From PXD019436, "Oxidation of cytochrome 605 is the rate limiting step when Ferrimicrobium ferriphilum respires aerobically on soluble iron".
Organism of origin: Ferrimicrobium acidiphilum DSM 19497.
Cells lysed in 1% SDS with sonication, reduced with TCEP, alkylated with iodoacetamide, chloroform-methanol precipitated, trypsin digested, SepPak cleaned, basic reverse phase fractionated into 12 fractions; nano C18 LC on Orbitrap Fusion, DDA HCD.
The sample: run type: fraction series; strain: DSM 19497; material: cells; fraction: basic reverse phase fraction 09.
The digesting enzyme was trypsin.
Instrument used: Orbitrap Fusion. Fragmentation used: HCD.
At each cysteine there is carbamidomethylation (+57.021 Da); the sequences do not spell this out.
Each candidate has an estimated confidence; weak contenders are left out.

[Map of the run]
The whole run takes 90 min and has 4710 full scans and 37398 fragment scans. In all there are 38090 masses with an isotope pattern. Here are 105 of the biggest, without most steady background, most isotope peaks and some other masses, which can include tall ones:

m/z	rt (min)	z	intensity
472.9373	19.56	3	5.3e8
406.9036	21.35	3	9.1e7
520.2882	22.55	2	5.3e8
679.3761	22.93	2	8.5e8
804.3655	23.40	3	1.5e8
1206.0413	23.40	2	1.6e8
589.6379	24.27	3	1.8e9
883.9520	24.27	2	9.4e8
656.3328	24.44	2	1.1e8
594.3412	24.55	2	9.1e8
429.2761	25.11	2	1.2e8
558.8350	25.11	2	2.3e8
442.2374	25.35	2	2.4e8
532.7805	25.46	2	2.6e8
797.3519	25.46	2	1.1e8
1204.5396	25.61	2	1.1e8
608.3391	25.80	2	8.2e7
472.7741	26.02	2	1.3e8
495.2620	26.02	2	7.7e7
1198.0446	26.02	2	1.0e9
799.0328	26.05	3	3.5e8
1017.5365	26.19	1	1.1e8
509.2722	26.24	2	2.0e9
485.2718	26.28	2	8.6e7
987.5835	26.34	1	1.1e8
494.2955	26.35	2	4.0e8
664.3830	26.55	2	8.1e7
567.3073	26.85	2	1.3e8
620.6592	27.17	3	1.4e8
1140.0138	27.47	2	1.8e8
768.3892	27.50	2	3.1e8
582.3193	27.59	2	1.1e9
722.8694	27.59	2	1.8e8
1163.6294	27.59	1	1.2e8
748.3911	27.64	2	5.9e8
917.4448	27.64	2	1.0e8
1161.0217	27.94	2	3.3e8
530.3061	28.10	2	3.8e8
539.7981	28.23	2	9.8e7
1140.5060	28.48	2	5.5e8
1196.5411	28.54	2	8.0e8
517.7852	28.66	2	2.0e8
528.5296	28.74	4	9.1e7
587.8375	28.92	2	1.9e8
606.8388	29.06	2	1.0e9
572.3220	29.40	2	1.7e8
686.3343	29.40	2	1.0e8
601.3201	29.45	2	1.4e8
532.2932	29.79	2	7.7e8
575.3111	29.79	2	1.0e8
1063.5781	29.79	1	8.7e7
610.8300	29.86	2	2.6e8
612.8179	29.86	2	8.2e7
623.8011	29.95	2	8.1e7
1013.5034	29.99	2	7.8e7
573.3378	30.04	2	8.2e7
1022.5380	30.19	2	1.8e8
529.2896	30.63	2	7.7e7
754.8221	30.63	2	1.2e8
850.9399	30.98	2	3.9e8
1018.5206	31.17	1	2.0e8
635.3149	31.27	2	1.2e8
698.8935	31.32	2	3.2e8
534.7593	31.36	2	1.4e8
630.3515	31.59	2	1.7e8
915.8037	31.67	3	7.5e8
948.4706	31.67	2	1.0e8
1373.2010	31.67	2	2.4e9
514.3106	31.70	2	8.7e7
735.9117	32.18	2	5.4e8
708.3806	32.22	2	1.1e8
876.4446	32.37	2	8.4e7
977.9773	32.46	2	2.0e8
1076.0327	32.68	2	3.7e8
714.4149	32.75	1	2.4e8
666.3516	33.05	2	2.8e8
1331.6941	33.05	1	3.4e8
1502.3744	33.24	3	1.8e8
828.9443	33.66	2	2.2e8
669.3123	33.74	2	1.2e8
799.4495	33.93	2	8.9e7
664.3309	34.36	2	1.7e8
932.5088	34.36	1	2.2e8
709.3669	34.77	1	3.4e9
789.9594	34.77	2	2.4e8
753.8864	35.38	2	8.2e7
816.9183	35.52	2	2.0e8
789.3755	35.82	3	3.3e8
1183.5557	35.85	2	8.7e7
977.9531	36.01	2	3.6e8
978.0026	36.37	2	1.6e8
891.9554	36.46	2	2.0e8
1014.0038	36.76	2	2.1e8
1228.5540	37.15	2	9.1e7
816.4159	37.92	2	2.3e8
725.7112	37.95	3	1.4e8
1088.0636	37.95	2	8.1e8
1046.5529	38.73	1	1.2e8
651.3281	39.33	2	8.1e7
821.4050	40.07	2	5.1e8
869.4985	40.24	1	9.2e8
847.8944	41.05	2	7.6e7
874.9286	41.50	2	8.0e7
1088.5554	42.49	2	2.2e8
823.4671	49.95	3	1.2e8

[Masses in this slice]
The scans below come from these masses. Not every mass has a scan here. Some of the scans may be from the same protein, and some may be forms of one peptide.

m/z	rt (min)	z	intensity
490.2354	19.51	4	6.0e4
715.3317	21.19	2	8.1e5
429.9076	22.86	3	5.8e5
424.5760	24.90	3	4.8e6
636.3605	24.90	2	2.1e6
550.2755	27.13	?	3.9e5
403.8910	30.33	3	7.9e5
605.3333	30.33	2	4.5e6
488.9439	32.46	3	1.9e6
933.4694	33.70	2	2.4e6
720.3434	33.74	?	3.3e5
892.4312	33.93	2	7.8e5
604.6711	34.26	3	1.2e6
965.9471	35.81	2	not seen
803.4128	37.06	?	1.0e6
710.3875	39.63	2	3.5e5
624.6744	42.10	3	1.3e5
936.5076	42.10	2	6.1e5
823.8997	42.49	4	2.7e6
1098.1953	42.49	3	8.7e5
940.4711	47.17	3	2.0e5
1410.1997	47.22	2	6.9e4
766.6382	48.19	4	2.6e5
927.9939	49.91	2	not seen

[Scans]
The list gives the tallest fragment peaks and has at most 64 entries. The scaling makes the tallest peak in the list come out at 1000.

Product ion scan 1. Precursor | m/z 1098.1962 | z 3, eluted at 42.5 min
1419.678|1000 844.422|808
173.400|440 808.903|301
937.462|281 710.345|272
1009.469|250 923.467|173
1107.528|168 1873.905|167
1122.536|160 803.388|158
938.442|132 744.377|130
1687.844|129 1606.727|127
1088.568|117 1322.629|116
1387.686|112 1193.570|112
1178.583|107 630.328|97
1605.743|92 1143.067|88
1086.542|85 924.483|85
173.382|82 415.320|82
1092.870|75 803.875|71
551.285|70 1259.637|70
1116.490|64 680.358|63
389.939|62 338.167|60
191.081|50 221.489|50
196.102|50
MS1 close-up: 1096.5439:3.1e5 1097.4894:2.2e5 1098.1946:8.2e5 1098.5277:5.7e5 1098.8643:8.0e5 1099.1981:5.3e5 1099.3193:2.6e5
Interpreted peaks: 1419.678 [y12], 844.422 [b16 2+], 808.903 [b15 2+], 937.462 [b17 2+], 710.345 [y12 2+], 1009.469 [y8], 1873.905 [b17], 1122.536 [y9], 803.388 [y13 2+], 744.377 [b14 2+], 1687.844 [b16], 1322.629 [y11], 1193.570 [y10], 630.328 [b12 2+], 1605.743 [y13], 551.285 [y4], 1259.637 [b12]
ID: SIADLLSEHGHVVEEAWPEALAEEEFQTR
Conf.: probable, 90%
Next best: -
From: 6-aminohexanoate-cyclic-dimer hydrolase (nylA1, A0A0D8FVF4)

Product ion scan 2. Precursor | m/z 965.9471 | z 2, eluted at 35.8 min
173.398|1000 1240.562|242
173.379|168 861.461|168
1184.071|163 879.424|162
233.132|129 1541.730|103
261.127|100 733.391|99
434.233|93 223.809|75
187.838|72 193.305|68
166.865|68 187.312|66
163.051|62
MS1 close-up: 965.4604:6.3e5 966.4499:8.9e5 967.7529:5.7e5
Interpreted peaks: 1240.562 [y11], 879.424 [y8], 233.132 [a2], 1541.730 [y14], 261.127 [b2]
ID: M(ox)IETTVETMYAAVDANR
Conf.: probable, 90%
Next best: -
From: AAA ATPase forming ring-shaped complexes (mpa, A0A0D8FXC0)

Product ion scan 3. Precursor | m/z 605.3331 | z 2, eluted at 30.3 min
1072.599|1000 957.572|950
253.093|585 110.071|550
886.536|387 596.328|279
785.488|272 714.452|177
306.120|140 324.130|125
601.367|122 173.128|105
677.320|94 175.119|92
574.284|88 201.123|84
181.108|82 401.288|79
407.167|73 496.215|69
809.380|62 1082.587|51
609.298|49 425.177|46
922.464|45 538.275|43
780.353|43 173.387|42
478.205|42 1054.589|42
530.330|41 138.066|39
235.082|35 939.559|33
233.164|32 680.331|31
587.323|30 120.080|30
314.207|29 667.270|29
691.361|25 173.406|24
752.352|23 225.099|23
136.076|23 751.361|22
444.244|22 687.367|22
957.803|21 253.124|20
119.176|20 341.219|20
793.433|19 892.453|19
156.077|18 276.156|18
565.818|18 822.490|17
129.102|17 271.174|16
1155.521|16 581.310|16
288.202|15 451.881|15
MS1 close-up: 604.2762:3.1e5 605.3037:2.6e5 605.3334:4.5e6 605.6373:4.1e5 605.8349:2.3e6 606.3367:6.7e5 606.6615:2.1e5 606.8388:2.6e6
Interpreted peaks: 1072.599 [y10], 957.572 [y9], 253.093 [b2], 110.071 [immonium H], 886.536 [y8], 596.328 [prec-H2O 2+], 785.488 [y7], 714.452 [y6], 306.120 [b3-H2O], 324.130 [b3], 601.367 [y5], 175.119 [y1], 401.288 [y3], 407.167 [b4-H2O], 496.215 [b5], 809.380 [b8], 609.298 [b6], 425.177 [b4], 922.464 [b9], 478.205 [b5-H2O], 1054.589 [y10-H2O], 530.330 [y4], 235.082 [b2-H2O], 939.559 [y9-H2O], 680.331 [b7], 225.099 [a2], 271.174 [y2-NH3], 288.202 [y2]
ID: HDATALAELIR
Conf.: confident, 99%
Next best: -
From: 6-aminohexanoate-cyclic-dimer hydrolase (nylA1, A0A0D8FVF4)

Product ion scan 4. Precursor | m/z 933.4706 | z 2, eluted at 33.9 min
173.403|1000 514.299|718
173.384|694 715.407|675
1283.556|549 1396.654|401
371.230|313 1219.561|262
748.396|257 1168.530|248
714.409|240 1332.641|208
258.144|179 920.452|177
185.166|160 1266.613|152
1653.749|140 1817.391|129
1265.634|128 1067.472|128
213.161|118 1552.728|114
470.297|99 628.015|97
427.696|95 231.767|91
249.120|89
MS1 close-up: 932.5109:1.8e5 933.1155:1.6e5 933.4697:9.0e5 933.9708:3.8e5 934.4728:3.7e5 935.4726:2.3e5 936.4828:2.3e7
Interpreted peaks: 514.299 [y4], 1283.556 [y11], 1396.654 [y12], 371.230 [b4], 1219.561 [y11-CH4SO], 748.396 [y6], 1168.530 [y10], 1332.641 [y12-CH4SO], 258.144 [internal VTG], 920.452 [y8], 185.166 [a2], 1653.749 [y15], 1067.472 [y9], 213.161 [b2], 1552.728 [y14], 470.297 [b5]
ID: LVTGVIDTM(ox)GDAYPELR
Conf.: confident, 99%
Next best: -
From: Alanine--tRNA ligase (alaS, A0A0D8FXD1)

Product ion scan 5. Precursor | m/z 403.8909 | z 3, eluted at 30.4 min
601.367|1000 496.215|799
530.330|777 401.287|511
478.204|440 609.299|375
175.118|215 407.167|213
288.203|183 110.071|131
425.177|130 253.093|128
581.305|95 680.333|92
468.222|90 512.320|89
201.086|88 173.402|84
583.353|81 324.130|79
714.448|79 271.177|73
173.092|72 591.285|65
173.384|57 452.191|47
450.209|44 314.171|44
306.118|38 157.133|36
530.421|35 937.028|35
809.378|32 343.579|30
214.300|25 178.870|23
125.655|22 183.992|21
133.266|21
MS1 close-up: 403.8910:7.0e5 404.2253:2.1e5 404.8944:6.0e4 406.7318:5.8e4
Same neutral mass as scan 3, in a different charge state and at about the same time. Recurring here: scan 3's b7, b8, y1, y2, y3, y4, y5 and y6.
Interpreted peaks: 601.367 [y5], 496.215 [b5], 530.330 [y4], 401.287 [y3], 478.204 [b5-H2O], 609.299 [b6], 175.118 [y1], 407.167 [b4-H2O], 288.203 [y2], 110.071 [immonium H], 425.177 [b4], 253.093 [b2], 581.305 [a6], 680.333 [b7], 468.222 [a5], 512.320 [y4-H2O], 201.086 [internal AE], 583.353 [y5-H2O], 324.130 [b3], 714.448 [y6], 271.177 [y2-NH3], 173.092 [internal AT], 591.285 [b6-H2O], 314.171 [internal LAE], 306.118 [b3-H2O], 809.378 [b8]
ID: HDATALAELIR
Conf.: confident, 99%
Next best: -
From: 6-aminohexanoate-cyclic-dimer hydrolase (nylA1, A0A0D8FVF4)

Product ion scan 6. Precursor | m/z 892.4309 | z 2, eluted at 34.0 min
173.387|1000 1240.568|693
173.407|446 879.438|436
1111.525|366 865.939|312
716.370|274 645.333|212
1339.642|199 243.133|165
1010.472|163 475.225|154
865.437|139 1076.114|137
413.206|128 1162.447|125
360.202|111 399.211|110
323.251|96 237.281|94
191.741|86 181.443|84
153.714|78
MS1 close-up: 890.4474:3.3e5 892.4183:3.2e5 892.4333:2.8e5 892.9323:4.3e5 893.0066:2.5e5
Interpreted peaks: 1240.568 [y11], 879.438 [y8], 1111.525 [y10], 716.370 [y7], 645.333 [y6], 1339.642 [y12], 243.133 [b2], 1010.472 [y9], 475.225 [y4], 360.202 [y3]
ID: IETTVETMYAAVDANR
Conf.: confident, 99%
Next best: -
From: AAA ATPase forming ring-shaped complexes (mpa, A0A0D8FXC0)

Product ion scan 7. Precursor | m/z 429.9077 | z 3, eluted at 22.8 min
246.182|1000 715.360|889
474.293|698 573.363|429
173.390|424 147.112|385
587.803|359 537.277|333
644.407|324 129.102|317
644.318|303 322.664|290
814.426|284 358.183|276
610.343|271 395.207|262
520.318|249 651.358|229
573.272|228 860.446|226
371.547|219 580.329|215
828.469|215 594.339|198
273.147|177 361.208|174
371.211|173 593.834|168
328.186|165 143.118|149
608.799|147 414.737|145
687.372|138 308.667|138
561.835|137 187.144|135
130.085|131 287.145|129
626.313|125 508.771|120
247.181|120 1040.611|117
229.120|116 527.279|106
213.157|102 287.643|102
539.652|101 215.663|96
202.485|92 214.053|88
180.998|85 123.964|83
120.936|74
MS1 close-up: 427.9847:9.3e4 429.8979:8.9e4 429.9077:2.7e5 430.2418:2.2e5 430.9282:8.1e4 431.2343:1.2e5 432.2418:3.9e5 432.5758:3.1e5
Interpreted peaks: 246.182 [y2], 715.360 [b7], 474.293 [y4], 573.363 [y5], 147.112 [y1], 644.407 [y6], 129.102 [y1-H2O], 644.318 [b6], 322.664 [b6 2+], 814.426 [b8], 358.183 [b7 2+], 520.318 [y10 2+], 651.358 [b7-CH4SO], 594.339 [y11 2+ 13C], 361.208 [y3], 593.834 [y11 2+], 328.186 [internal VLD], 561.835 [y11-CH4SO 2+], 130.085 [y1-NH3], 287.145 [b5 2+], 626.313 [b6-H2O], 229.120 [internal LD]
ID: TM(ox)RPAAAVLDVK
Conf.: confident, 99%
Next best: -
From: Putative transcriptional regulatory protein pdtaR (pdtaR, A0A0D8FS13)

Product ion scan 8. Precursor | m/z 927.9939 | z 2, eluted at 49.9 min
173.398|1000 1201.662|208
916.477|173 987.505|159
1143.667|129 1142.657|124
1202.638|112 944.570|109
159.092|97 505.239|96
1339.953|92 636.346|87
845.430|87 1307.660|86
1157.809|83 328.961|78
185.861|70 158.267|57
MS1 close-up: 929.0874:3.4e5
Interpreted peaks: 1201.662 [y11], 916.477 [y8], 987.505 [y9], 636.346 [b6-H2O], 845.430 [y7]
ID: (pyro)-QQLSTITLAAIAEEDLR
Conf.: probable, 90%
Next best: -
From: HTH-type transcriptional regulator IscR (iscR, A0A0D8FUL1)

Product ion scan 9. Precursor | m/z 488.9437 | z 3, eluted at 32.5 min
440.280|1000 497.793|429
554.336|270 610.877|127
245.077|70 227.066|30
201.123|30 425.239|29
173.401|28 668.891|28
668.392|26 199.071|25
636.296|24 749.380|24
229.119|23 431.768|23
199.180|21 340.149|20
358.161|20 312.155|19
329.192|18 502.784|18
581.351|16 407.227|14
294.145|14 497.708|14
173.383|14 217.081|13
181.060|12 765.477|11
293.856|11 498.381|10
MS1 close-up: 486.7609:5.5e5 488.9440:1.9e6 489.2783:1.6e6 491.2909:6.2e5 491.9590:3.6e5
Interpreted peaks: 440.280 [y8 2+], 497.793 [y9 2+], 554.336 [y10 2+], 610.877 [y11 2+], 245.077 [b2], 227.066 [b2-H2O], 201.123 [internal DL-CO], 668.891 [y12 2+ 13C], 668.392 [y12 2+], 229.119 [internal DL], 431.768 [y8-NH3 2+], 340.149 [b3-H2O], 358.161 [b3], 329.192 [y3], 581.351 [y5-NH3], 217.081 [a2], 765.477 [y7-NH3]
ID: EDLIDPAILRPGR
Conf.: confident, 99%
Next best: -
From: AAA ATPase forming ring-shaped complexes (mpa, A0A0D8FXC0)

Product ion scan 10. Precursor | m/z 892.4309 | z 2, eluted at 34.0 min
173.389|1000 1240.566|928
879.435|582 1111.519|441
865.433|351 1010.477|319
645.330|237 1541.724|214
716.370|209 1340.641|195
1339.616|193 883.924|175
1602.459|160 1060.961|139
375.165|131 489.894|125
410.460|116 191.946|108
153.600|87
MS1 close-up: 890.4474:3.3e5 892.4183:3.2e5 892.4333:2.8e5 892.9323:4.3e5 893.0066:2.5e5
The same precursor as scan 6 and at about the same time. Recurring here: that scan's y6, y7, y8, y9, y10, y11 and y12.
Interpreted peaks: 1240.566 [y11], 879.435 [y8], 1111.519 [y10], 1010.477 [y9], 645.330 [y6], 1541.724 [y14], 716.370 [y7], 1339.616 [y12], 883.924 [prec-NH3 2+]
ID: IETTVETMYAAVDANR
Conf.: confident, 99%
Next best: -
From: AAA ATPase forming ring-shaped complexes (mpa, A0A0D8FXC0)

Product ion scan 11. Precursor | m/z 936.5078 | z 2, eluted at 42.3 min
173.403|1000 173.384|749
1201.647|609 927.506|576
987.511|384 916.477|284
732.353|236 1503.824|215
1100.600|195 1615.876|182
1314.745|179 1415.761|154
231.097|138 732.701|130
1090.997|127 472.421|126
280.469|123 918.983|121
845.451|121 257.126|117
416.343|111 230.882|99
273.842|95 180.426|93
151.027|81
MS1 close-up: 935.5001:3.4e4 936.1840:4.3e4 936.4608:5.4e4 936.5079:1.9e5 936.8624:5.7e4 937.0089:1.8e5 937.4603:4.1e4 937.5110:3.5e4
Compared with scan 8, the neutral mass is about 17.03 Da heavier. Shared peaks include that scan's y8, y9 and y11.
Interpreted peaks: 1201.647 [y11], 927.506 [prec-H2O 2+], 987.511 [y9], 916.477 [y8], 732.353 [y6], 1100.600 [y10], 1615.876 [y15], 1314.745 [y12], 1415.761 [y13], 845.451 [y7], 257.126 [b2]
ID: QQLSTITLAAIAEEDLR
Conf.: confident, 99%
Next best: -
From: HTH-type transcriptional regulator IscR (iscR, A0A0D8FUL1)

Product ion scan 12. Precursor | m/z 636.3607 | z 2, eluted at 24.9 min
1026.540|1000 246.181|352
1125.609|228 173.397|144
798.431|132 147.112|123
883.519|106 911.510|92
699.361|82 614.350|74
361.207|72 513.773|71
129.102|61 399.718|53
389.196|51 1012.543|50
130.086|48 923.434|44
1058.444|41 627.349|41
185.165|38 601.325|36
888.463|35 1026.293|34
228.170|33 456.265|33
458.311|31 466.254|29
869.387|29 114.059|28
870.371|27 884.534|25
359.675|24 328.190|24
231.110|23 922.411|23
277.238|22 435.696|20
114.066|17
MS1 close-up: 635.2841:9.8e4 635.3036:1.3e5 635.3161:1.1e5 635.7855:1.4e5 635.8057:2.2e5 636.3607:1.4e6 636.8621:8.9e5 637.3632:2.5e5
Compared with scan 7, this peptide measures about 15.99 Da lighter. Recurring here: scan 7's y1, y2 and y3. Moved by the same mass: scan 7's b7 to 699.361, b8 to 798.431.
Interpreted peaks: 1026.540 [b10], 246.181 [y2], 1125.609 [b11], 798.431 [b8], 147.112 [y1], 883.519 [y9], 911.510 [b9], 699.361 [b7], 361.207 [y3], 513.773 [b10 2+], 129.102 [y1-H2O], 399.718 [b8 2+], 389.196 [b3], 130.086 [y1-NH3], 627.349 [prec-H2O 2+], 228.170 [y2-H2O], 456.265 [b9 2+]
ID: TMRPAAAVLDVK
Conf.: confident, 99%
Next best: -
From: Putative transcriptional regulatory protein pdtaR (pdtaR, A0A0D8FS13)

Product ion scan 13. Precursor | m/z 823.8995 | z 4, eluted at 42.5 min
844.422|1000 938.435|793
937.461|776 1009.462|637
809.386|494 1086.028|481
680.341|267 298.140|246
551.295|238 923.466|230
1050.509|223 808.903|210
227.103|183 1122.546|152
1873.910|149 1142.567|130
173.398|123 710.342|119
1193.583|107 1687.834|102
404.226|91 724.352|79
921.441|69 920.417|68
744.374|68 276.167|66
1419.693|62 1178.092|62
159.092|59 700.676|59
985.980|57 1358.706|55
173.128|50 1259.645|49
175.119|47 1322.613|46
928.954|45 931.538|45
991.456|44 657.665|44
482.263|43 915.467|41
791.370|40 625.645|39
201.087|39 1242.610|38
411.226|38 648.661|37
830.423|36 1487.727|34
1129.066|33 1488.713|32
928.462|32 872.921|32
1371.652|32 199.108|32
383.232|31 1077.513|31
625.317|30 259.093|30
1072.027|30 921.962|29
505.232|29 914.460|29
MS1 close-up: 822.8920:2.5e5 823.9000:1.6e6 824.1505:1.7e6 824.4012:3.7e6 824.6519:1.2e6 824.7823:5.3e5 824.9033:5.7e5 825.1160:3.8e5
The same neutral mass as scan 1, in a different charge state and at about the same time. The peaks in common include scan 1's b17 2+, y4, y8, y9, y10, y11, y12 and y12 2+.
Interpreted peaks: 844.422 [b16 2+], 938.435 [y7], 937.461 [b17 2+], 1009.462 [y8], 809.386 [y6], 1086.028 [b20 2+], 680.341 [y5], 298.140 [internal PEA], 551.295 [y4], 1050.509 [b19 2+], 808.903 [b15 2+], 227.103 [internal PE], 1122.546 [y9], 1873.910 [b17], 1142.567 [b21 2+], 710.342 [y12 2+], 1193.583 [y10], 1687.834 [b16], 404.226 [y3], 724.352 [b20 3+], 920.417 [y7-H2O], 744.374 [b14 2+], 276.167 [y2], 1419.693 [y12], 1178.092 [b22 2+], 159.092 [immonium W], 700.676 [b19 3+], 985.980 [b18 2+], 1358.706 [b13], 173.128 [a2], 1259.645 [b12], 175.119 [y1], 1322.613 [y11], 991.456 [y8-H2O], 657.665 [b18 3+], 482.263 [b5-H2O], 791.370 [y6-H2O], 625.645 [b17 3+ 13C], 201.087 [internal EA], 1242.610 [b23 2+], 411.226 [internal PEAL], 928.462 [b17-H2O 2+], 1371.652 [b25 2+], 199.108 [internal PE-CO], 625.317 [b17 3+], 259.093 [internal EE], 505.232 [y8 2+]
ID: SIADLLSEHGHVVEEAWPEALAEEEFQTR
Conf.: confident, 99%
Next best: -
From: 6-aminohexanoate-cyclic-dimer hydrolase (nylA1, A0A0D8FVF4)

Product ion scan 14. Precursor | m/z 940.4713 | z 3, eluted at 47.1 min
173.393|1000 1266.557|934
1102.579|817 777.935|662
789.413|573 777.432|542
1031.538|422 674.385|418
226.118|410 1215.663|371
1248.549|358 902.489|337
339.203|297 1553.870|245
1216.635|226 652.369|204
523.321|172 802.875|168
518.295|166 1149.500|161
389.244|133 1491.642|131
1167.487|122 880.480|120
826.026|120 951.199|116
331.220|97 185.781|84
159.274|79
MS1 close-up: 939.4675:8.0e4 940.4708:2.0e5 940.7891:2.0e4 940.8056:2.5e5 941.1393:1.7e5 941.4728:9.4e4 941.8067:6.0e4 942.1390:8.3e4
Interpreted peaks: 1266.557 [b13], 1102.579 [y10], 777.935 [y14 2+ 13C], 789.413 [y7], 777.432 [y14 2+], 1031.538 [y9], 674.385 [y6], 226.118 [internal PQ], 1215.663 [y11], 1248.549 [b13-H2O], 902.489 [y8], 339.203 [internal PQL], 1553.870 [y14], 652.369 [internal PQLLAE], 518.295 [y4], 1167.487 [b12]
ID: GSGISSDM(ox)ESTVVPQLLAEIDGVETLR
Conf.: probable, 90%
Next best: -
From: AAA ATPase forming ring-shaped complexes (mpa, A0A0D8FXC0)

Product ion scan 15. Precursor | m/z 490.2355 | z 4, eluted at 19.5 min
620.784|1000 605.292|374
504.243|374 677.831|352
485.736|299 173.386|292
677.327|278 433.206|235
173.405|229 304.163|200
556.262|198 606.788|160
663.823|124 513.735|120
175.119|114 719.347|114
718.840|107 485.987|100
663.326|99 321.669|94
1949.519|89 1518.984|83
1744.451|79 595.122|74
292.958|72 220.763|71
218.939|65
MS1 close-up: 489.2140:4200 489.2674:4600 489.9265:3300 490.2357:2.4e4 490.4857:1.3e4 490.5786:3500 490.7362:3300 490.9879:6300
Interpreted peaks: 620.784 [b10 2+], 605.292 [y5], 504.243 [y4], 677.831 [b11 2+ 13C], 485.736 [prec-H2O 4+], 677.327 [b11 2+], 433.206 [y3], 304.163 [y2], 556.262 [b9 2+], 175.119 [y1], 719.347 [b12-H2O 2+ 13C], 718.840 [b12-H2O 2+], 485.987 [prec-H2O 4+ 13C], 321.669 [b5 2+]
ID: VDRRDPNEEQ(deam)LTAQ(deam)ER
Conf.: probable, 95%
Next best: -
From: AAA ATPase forming ring-shaped complexes (mpa, A0A0D8FXC0)

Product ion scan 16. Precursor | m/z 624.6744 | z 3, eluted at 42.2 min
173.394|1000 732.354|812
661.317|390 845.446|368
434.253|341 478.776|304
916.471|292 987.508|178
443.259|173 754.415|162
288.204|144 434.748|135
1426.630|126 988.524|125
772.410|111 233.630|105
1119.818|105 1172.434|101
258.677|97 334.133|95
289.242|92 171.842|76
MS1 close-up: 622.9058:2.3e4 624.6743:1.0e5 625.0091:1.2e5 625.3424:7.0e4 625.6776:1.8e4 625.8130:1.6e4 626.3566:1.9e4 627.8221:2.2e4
Same neutral mass as scan 11, in a different charge state and at about the same time. Recurring here: scan 11's y6, y7, y8 and y9.
Interpreted peaks: 732.354 [y6], 661.317 [y5], 845.446 [y7], 916.471 [y8], 987.508 [y9], 754.415 [b7-H2O], 288.204 [y2], 772.410 [b7]
ID: QQLSTITLAAIAEEDLR
Conf.: probable, 90%
Next best: -
From: HTH-type transcriptional regulator IscR (iscR, A0A0D8FUL1)

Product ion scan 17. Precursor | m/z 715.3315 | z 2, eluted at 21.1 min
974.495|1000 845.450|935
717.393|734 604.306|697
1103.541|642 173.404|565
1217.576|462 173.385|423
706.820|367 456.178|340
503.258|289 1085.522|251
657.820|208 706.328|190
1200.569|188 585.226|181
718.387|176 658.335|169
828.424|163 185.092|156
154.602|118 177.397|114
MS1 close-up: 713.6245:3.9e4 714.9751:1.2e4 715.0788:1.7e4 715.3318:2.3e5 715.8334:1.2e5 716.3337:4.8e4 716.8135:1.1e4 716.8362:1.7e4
Interpreted peaks: 974.495 [y8], 845.450 [y7], 717.393 [y6], 604.306 [y5], 1103.541 [y9], 1217.576 [y10], 706.820 [prec-NH3 2+], 456.178 [b4], 503.258 [y4], 1085.522 [y9-H2O], 657.820 [y11 2+], 706.328 [prec-H2O 2+], 1200.569 [y10-NH3], 585.226 [b5], 828.424 [y7-NH3], 185.092 [a2]
ID: DPNEEQLTAQER
Conf.: confident, 99%
Next best: -
From: AAA ATPase forming ring-shaped complexes (mpa, A0A0D8FXC0)

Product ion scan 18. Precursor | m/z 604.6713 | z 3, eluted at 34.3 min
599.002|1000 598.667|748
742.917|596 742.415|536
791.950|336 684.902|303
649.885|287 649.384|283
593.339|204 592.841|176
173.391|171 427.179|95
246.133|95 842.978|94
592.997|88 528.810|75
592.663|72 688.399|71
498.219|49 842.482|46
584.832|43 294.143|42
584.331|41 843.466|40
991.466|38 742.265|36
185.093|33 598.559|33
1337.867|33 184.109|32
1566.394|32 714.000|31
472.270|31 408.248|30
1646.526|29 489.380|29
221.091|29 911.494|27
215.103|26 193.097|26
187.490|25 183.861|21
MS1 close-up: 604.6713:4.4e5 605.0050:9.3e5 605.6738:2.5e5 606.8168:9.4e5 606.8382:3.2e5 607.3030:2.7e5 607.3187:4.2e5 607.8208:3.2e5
Interpreted peaks: 599.002 [prec-NH3 3+], 598.667 [prec-H2O 3+], 742.917 [y12 2+ 13C], 742.415 [y12 2+], 791.950 [y13 2+], 684.902 [y11 2+], 649.885 [y10 2+ 13C], 649.384 [y10 2+], 593.339 [y9 2+ 13C], 592.841 [y9 2+], 427.179 [b4-NH3], 528.810 [y8 2+], 498.219 [b5-NH3], 584.832 [y9-NH3 2+ 13C], 584.331 [y9-NH3 2+], 472.270 [y7 2+], 215.103 [internal VD]
ID: QTVDALQLEIQELRR
Conf.: confident, 99%
Next best: -
From: AAA ATPase forming ring-shaped complexes (mpa, A0A0D8FXC0)

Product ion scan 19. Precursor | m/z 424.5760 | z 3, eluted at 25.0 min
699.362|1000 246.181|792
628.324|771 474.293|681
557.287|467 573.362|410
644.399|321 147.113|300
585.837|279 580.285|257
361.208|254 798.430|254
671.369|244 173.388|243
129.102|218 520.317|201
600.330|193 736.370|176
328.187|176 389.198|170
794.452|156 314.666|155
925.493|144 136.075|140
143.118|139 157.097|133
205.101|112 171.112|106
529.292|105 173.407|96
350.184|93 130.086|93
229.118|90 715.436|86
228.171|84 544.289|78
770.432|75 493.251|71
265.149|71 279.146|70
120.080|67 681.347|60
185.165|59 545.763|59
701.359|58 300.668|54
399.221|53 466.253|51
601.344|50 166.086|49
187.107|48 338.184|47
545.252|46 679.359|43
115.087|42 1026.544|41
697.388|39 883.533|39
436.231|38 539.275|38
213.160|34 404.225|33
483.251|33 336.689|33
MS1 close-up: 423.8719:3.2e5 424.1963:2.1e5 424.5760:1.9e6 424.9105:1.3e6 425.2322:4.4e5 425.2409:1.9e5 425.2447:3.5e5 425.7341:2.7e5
Same neutral mass as scan 12, in a different charge state and at about the same time. Shared peaks include scan 12's b3, b7, b8, b10, y1, y2, y3 and y9.
Interpreted peaks: 699.362 [b7], 246.181 [y2], 628.324 [b6], 474.293 [y4], 557.287 [b5], 573.362 [y5], 644.399 [y6], 147.113 [y1], 585.837 [y11 2+], 361.208 [y3], 798.430 [b8], 671.369 [a7], 129.102 [y1-H2O], 520.317 [y10 2+], 600.330 [a6], 328.187 [internal VLD], 389.198 [b3], 314.666 [b6 2+], 143.118 [internal AV-CO], 205.101 [a2], 171.112 [internal AV], 529.292 [a5], 350.184 [b7 2+], 130.086 [y1-NH3], 229.118 [internal LD], 715.436 [y7], 228.171 [y2-H2O], 770.432 [a8], 279.146 [b5 2+], 681.347 [b7-H2O], 185.165 [internal VL-CO], 399.221 [internal AVLD], 1026.544 [b10], 883.533 [y9], 539.275 [b5-H2O], 213.160 [internal VL]
ID: TMRPAAAVLDVK
Conf.: confident, 99%
Next best: -
From: Putative transcriptional regulatory protein pdtaR (pdtaR, A0A0D8FS13)

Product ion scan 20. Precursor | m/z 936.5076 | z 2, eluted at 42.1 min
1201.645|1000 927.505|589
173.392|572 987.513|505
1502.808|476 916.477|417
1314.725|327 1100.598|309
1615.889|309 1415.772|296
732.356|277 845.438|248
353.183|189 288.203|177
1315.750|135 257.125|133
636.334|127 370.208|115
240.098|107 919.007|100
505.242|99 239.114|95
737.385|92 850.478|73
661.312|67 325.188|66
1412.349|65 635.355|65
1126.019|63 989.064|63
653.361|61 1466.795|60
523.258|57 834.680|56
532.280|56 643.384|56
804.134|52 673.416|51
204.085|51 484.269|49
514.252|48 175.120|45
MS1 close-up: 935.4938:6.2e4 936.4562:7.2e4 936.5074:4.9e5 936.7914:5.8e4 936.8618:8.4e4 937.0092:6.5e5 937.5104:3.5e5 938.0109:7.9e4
Same precursor as scan 11 and at about the same time. Shared peaks include that scan's y7, y8, y9, y10, y11, y12, y13 and y15.
Interpreted peaks: 1201.645 [y11], 927.505 [prec-H2O 2+], 987.513 [y9], 1502.808 [y14], 916.477 [y8], 1314.725 [y12], 1100.598 [y10], 1615.889 [y15], 1415.772 [y13], 732.356 [y6], 845.438 [y7], 353.183 [b3-NH3], 288.203 [y2], 257.125 [b2], 370.208 [b3], 240.098 [b2-NH3], 239.114 [b2-H2O], 661.312 [y5], 653.361 [b6-H2O], 532.280 [y4], 175.120 [y1]
ID: QQLSTITLAAIAEEDLR
Conf.: confident, 99%
Next best: -
From: HTH-type transcriptional regulator IscR (iscR, A0A0D8FUL1)

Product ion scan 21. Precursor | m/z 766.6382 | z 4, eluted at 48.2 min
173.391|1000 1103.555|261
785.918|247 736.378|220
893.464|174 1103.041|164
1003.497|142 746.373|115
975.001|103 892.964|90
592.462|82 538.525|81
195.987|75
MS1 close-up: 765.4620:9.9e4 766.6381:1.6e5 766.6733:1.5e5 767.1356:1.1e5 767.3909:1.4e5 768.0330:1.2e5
Interpreted peaks: 785.918 [y15 2+], 736.378 [y14 2+], 893.464 [y17 2+ 13C], 1103.041 [y21 2+], 746.373 [b6], 975.001 [b18 2+], 892.964 [y17 2+]
ID: DLKEM(ox)LIAEGYDVVADLGRGDEALEAVR
Conf.: possible, 60%
Next best: something unlisted [possible, 40%]
From: Putative transcriptional regulatory protein pdtaR (pdtaR, A0A0D8FS13), if the peptide is right

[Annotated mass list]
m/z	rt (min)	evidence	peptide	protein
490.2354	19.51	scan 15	VDRRDPNEEQ(deam)LTAQ(deam)ER	mpa
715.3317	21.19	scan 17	DPNEEQLTAQER	mpa
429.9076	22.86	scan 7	TM(ox)RPAAAVLDVK	pdtaR
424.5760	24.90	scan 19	TMRPAAAVLDVK	pdtaR
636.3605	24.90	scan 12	TMRPAAAVLDVK	pdtaR
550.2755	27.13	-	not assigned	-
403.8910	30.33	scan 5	HDATALAELIR	nylA1
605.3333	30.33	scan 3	HDATALAELIR	nylA1
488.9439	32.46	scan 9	EDLIDPAILRPGR	mpa
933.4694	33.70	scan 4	LVTGVIDTM(ox)GDAYPELR	alaS
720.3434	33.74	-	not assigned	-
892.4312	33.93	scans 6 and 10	IETTVETMYAAVDANR	mpa
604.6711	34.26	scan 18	QTVDALQLEIQELRR	mpa
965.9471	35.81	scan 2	M(ox)IETTVETMYAAVDANR	mpa
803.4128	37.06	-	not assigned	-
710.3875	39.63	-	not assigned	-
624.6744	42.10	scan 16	QQLSTITLAAIAEEDLR	iscR
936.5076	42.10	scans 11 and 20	QQLSTITLAAIAEEDLR	iscR
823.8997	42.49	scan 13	SIADLLSEHGHVVEEAWPEALAEEEFQTR	nylA1
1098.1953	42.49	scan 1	SIADLLSEHGHVVEEAWPEALAEEEFQTR	nylA1
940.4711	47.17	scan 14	GSGISSDM(ox)ESTVVPQLLAEIDGVETLR	mpa
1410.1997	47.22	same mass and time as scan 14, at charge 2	GSGISSDM(ox)ESTVVPQLLAEIDGVETLR	mpa
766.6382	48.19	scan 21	DLKEM(ox)LIAEGYDVVADLGRGDEALEAVR (uncertain)	pdtaR, if the peptide is right
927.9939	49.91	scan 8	(pyro)-QQLSTITLAAIAEEDLR	iscR

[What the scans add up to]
- Scans 1, 3, 5 and 13: 2 peptides of 6-aminohexanoate-cyclic-dimer hydrolase (nylA1, A0A0D8FVF4). These scans cover residues 7-17 and 281-309 of its 482 residues.
- Scans 2, 6, 9, 10, 14, 15, 17 and 18: 7 peptides of AAA ATPase forming ring-shaped complexes (mpa, A0A0D8FXC0). These scans cover residues 2-32, 353-379, 390-402 and 451-467 of its 582 residues.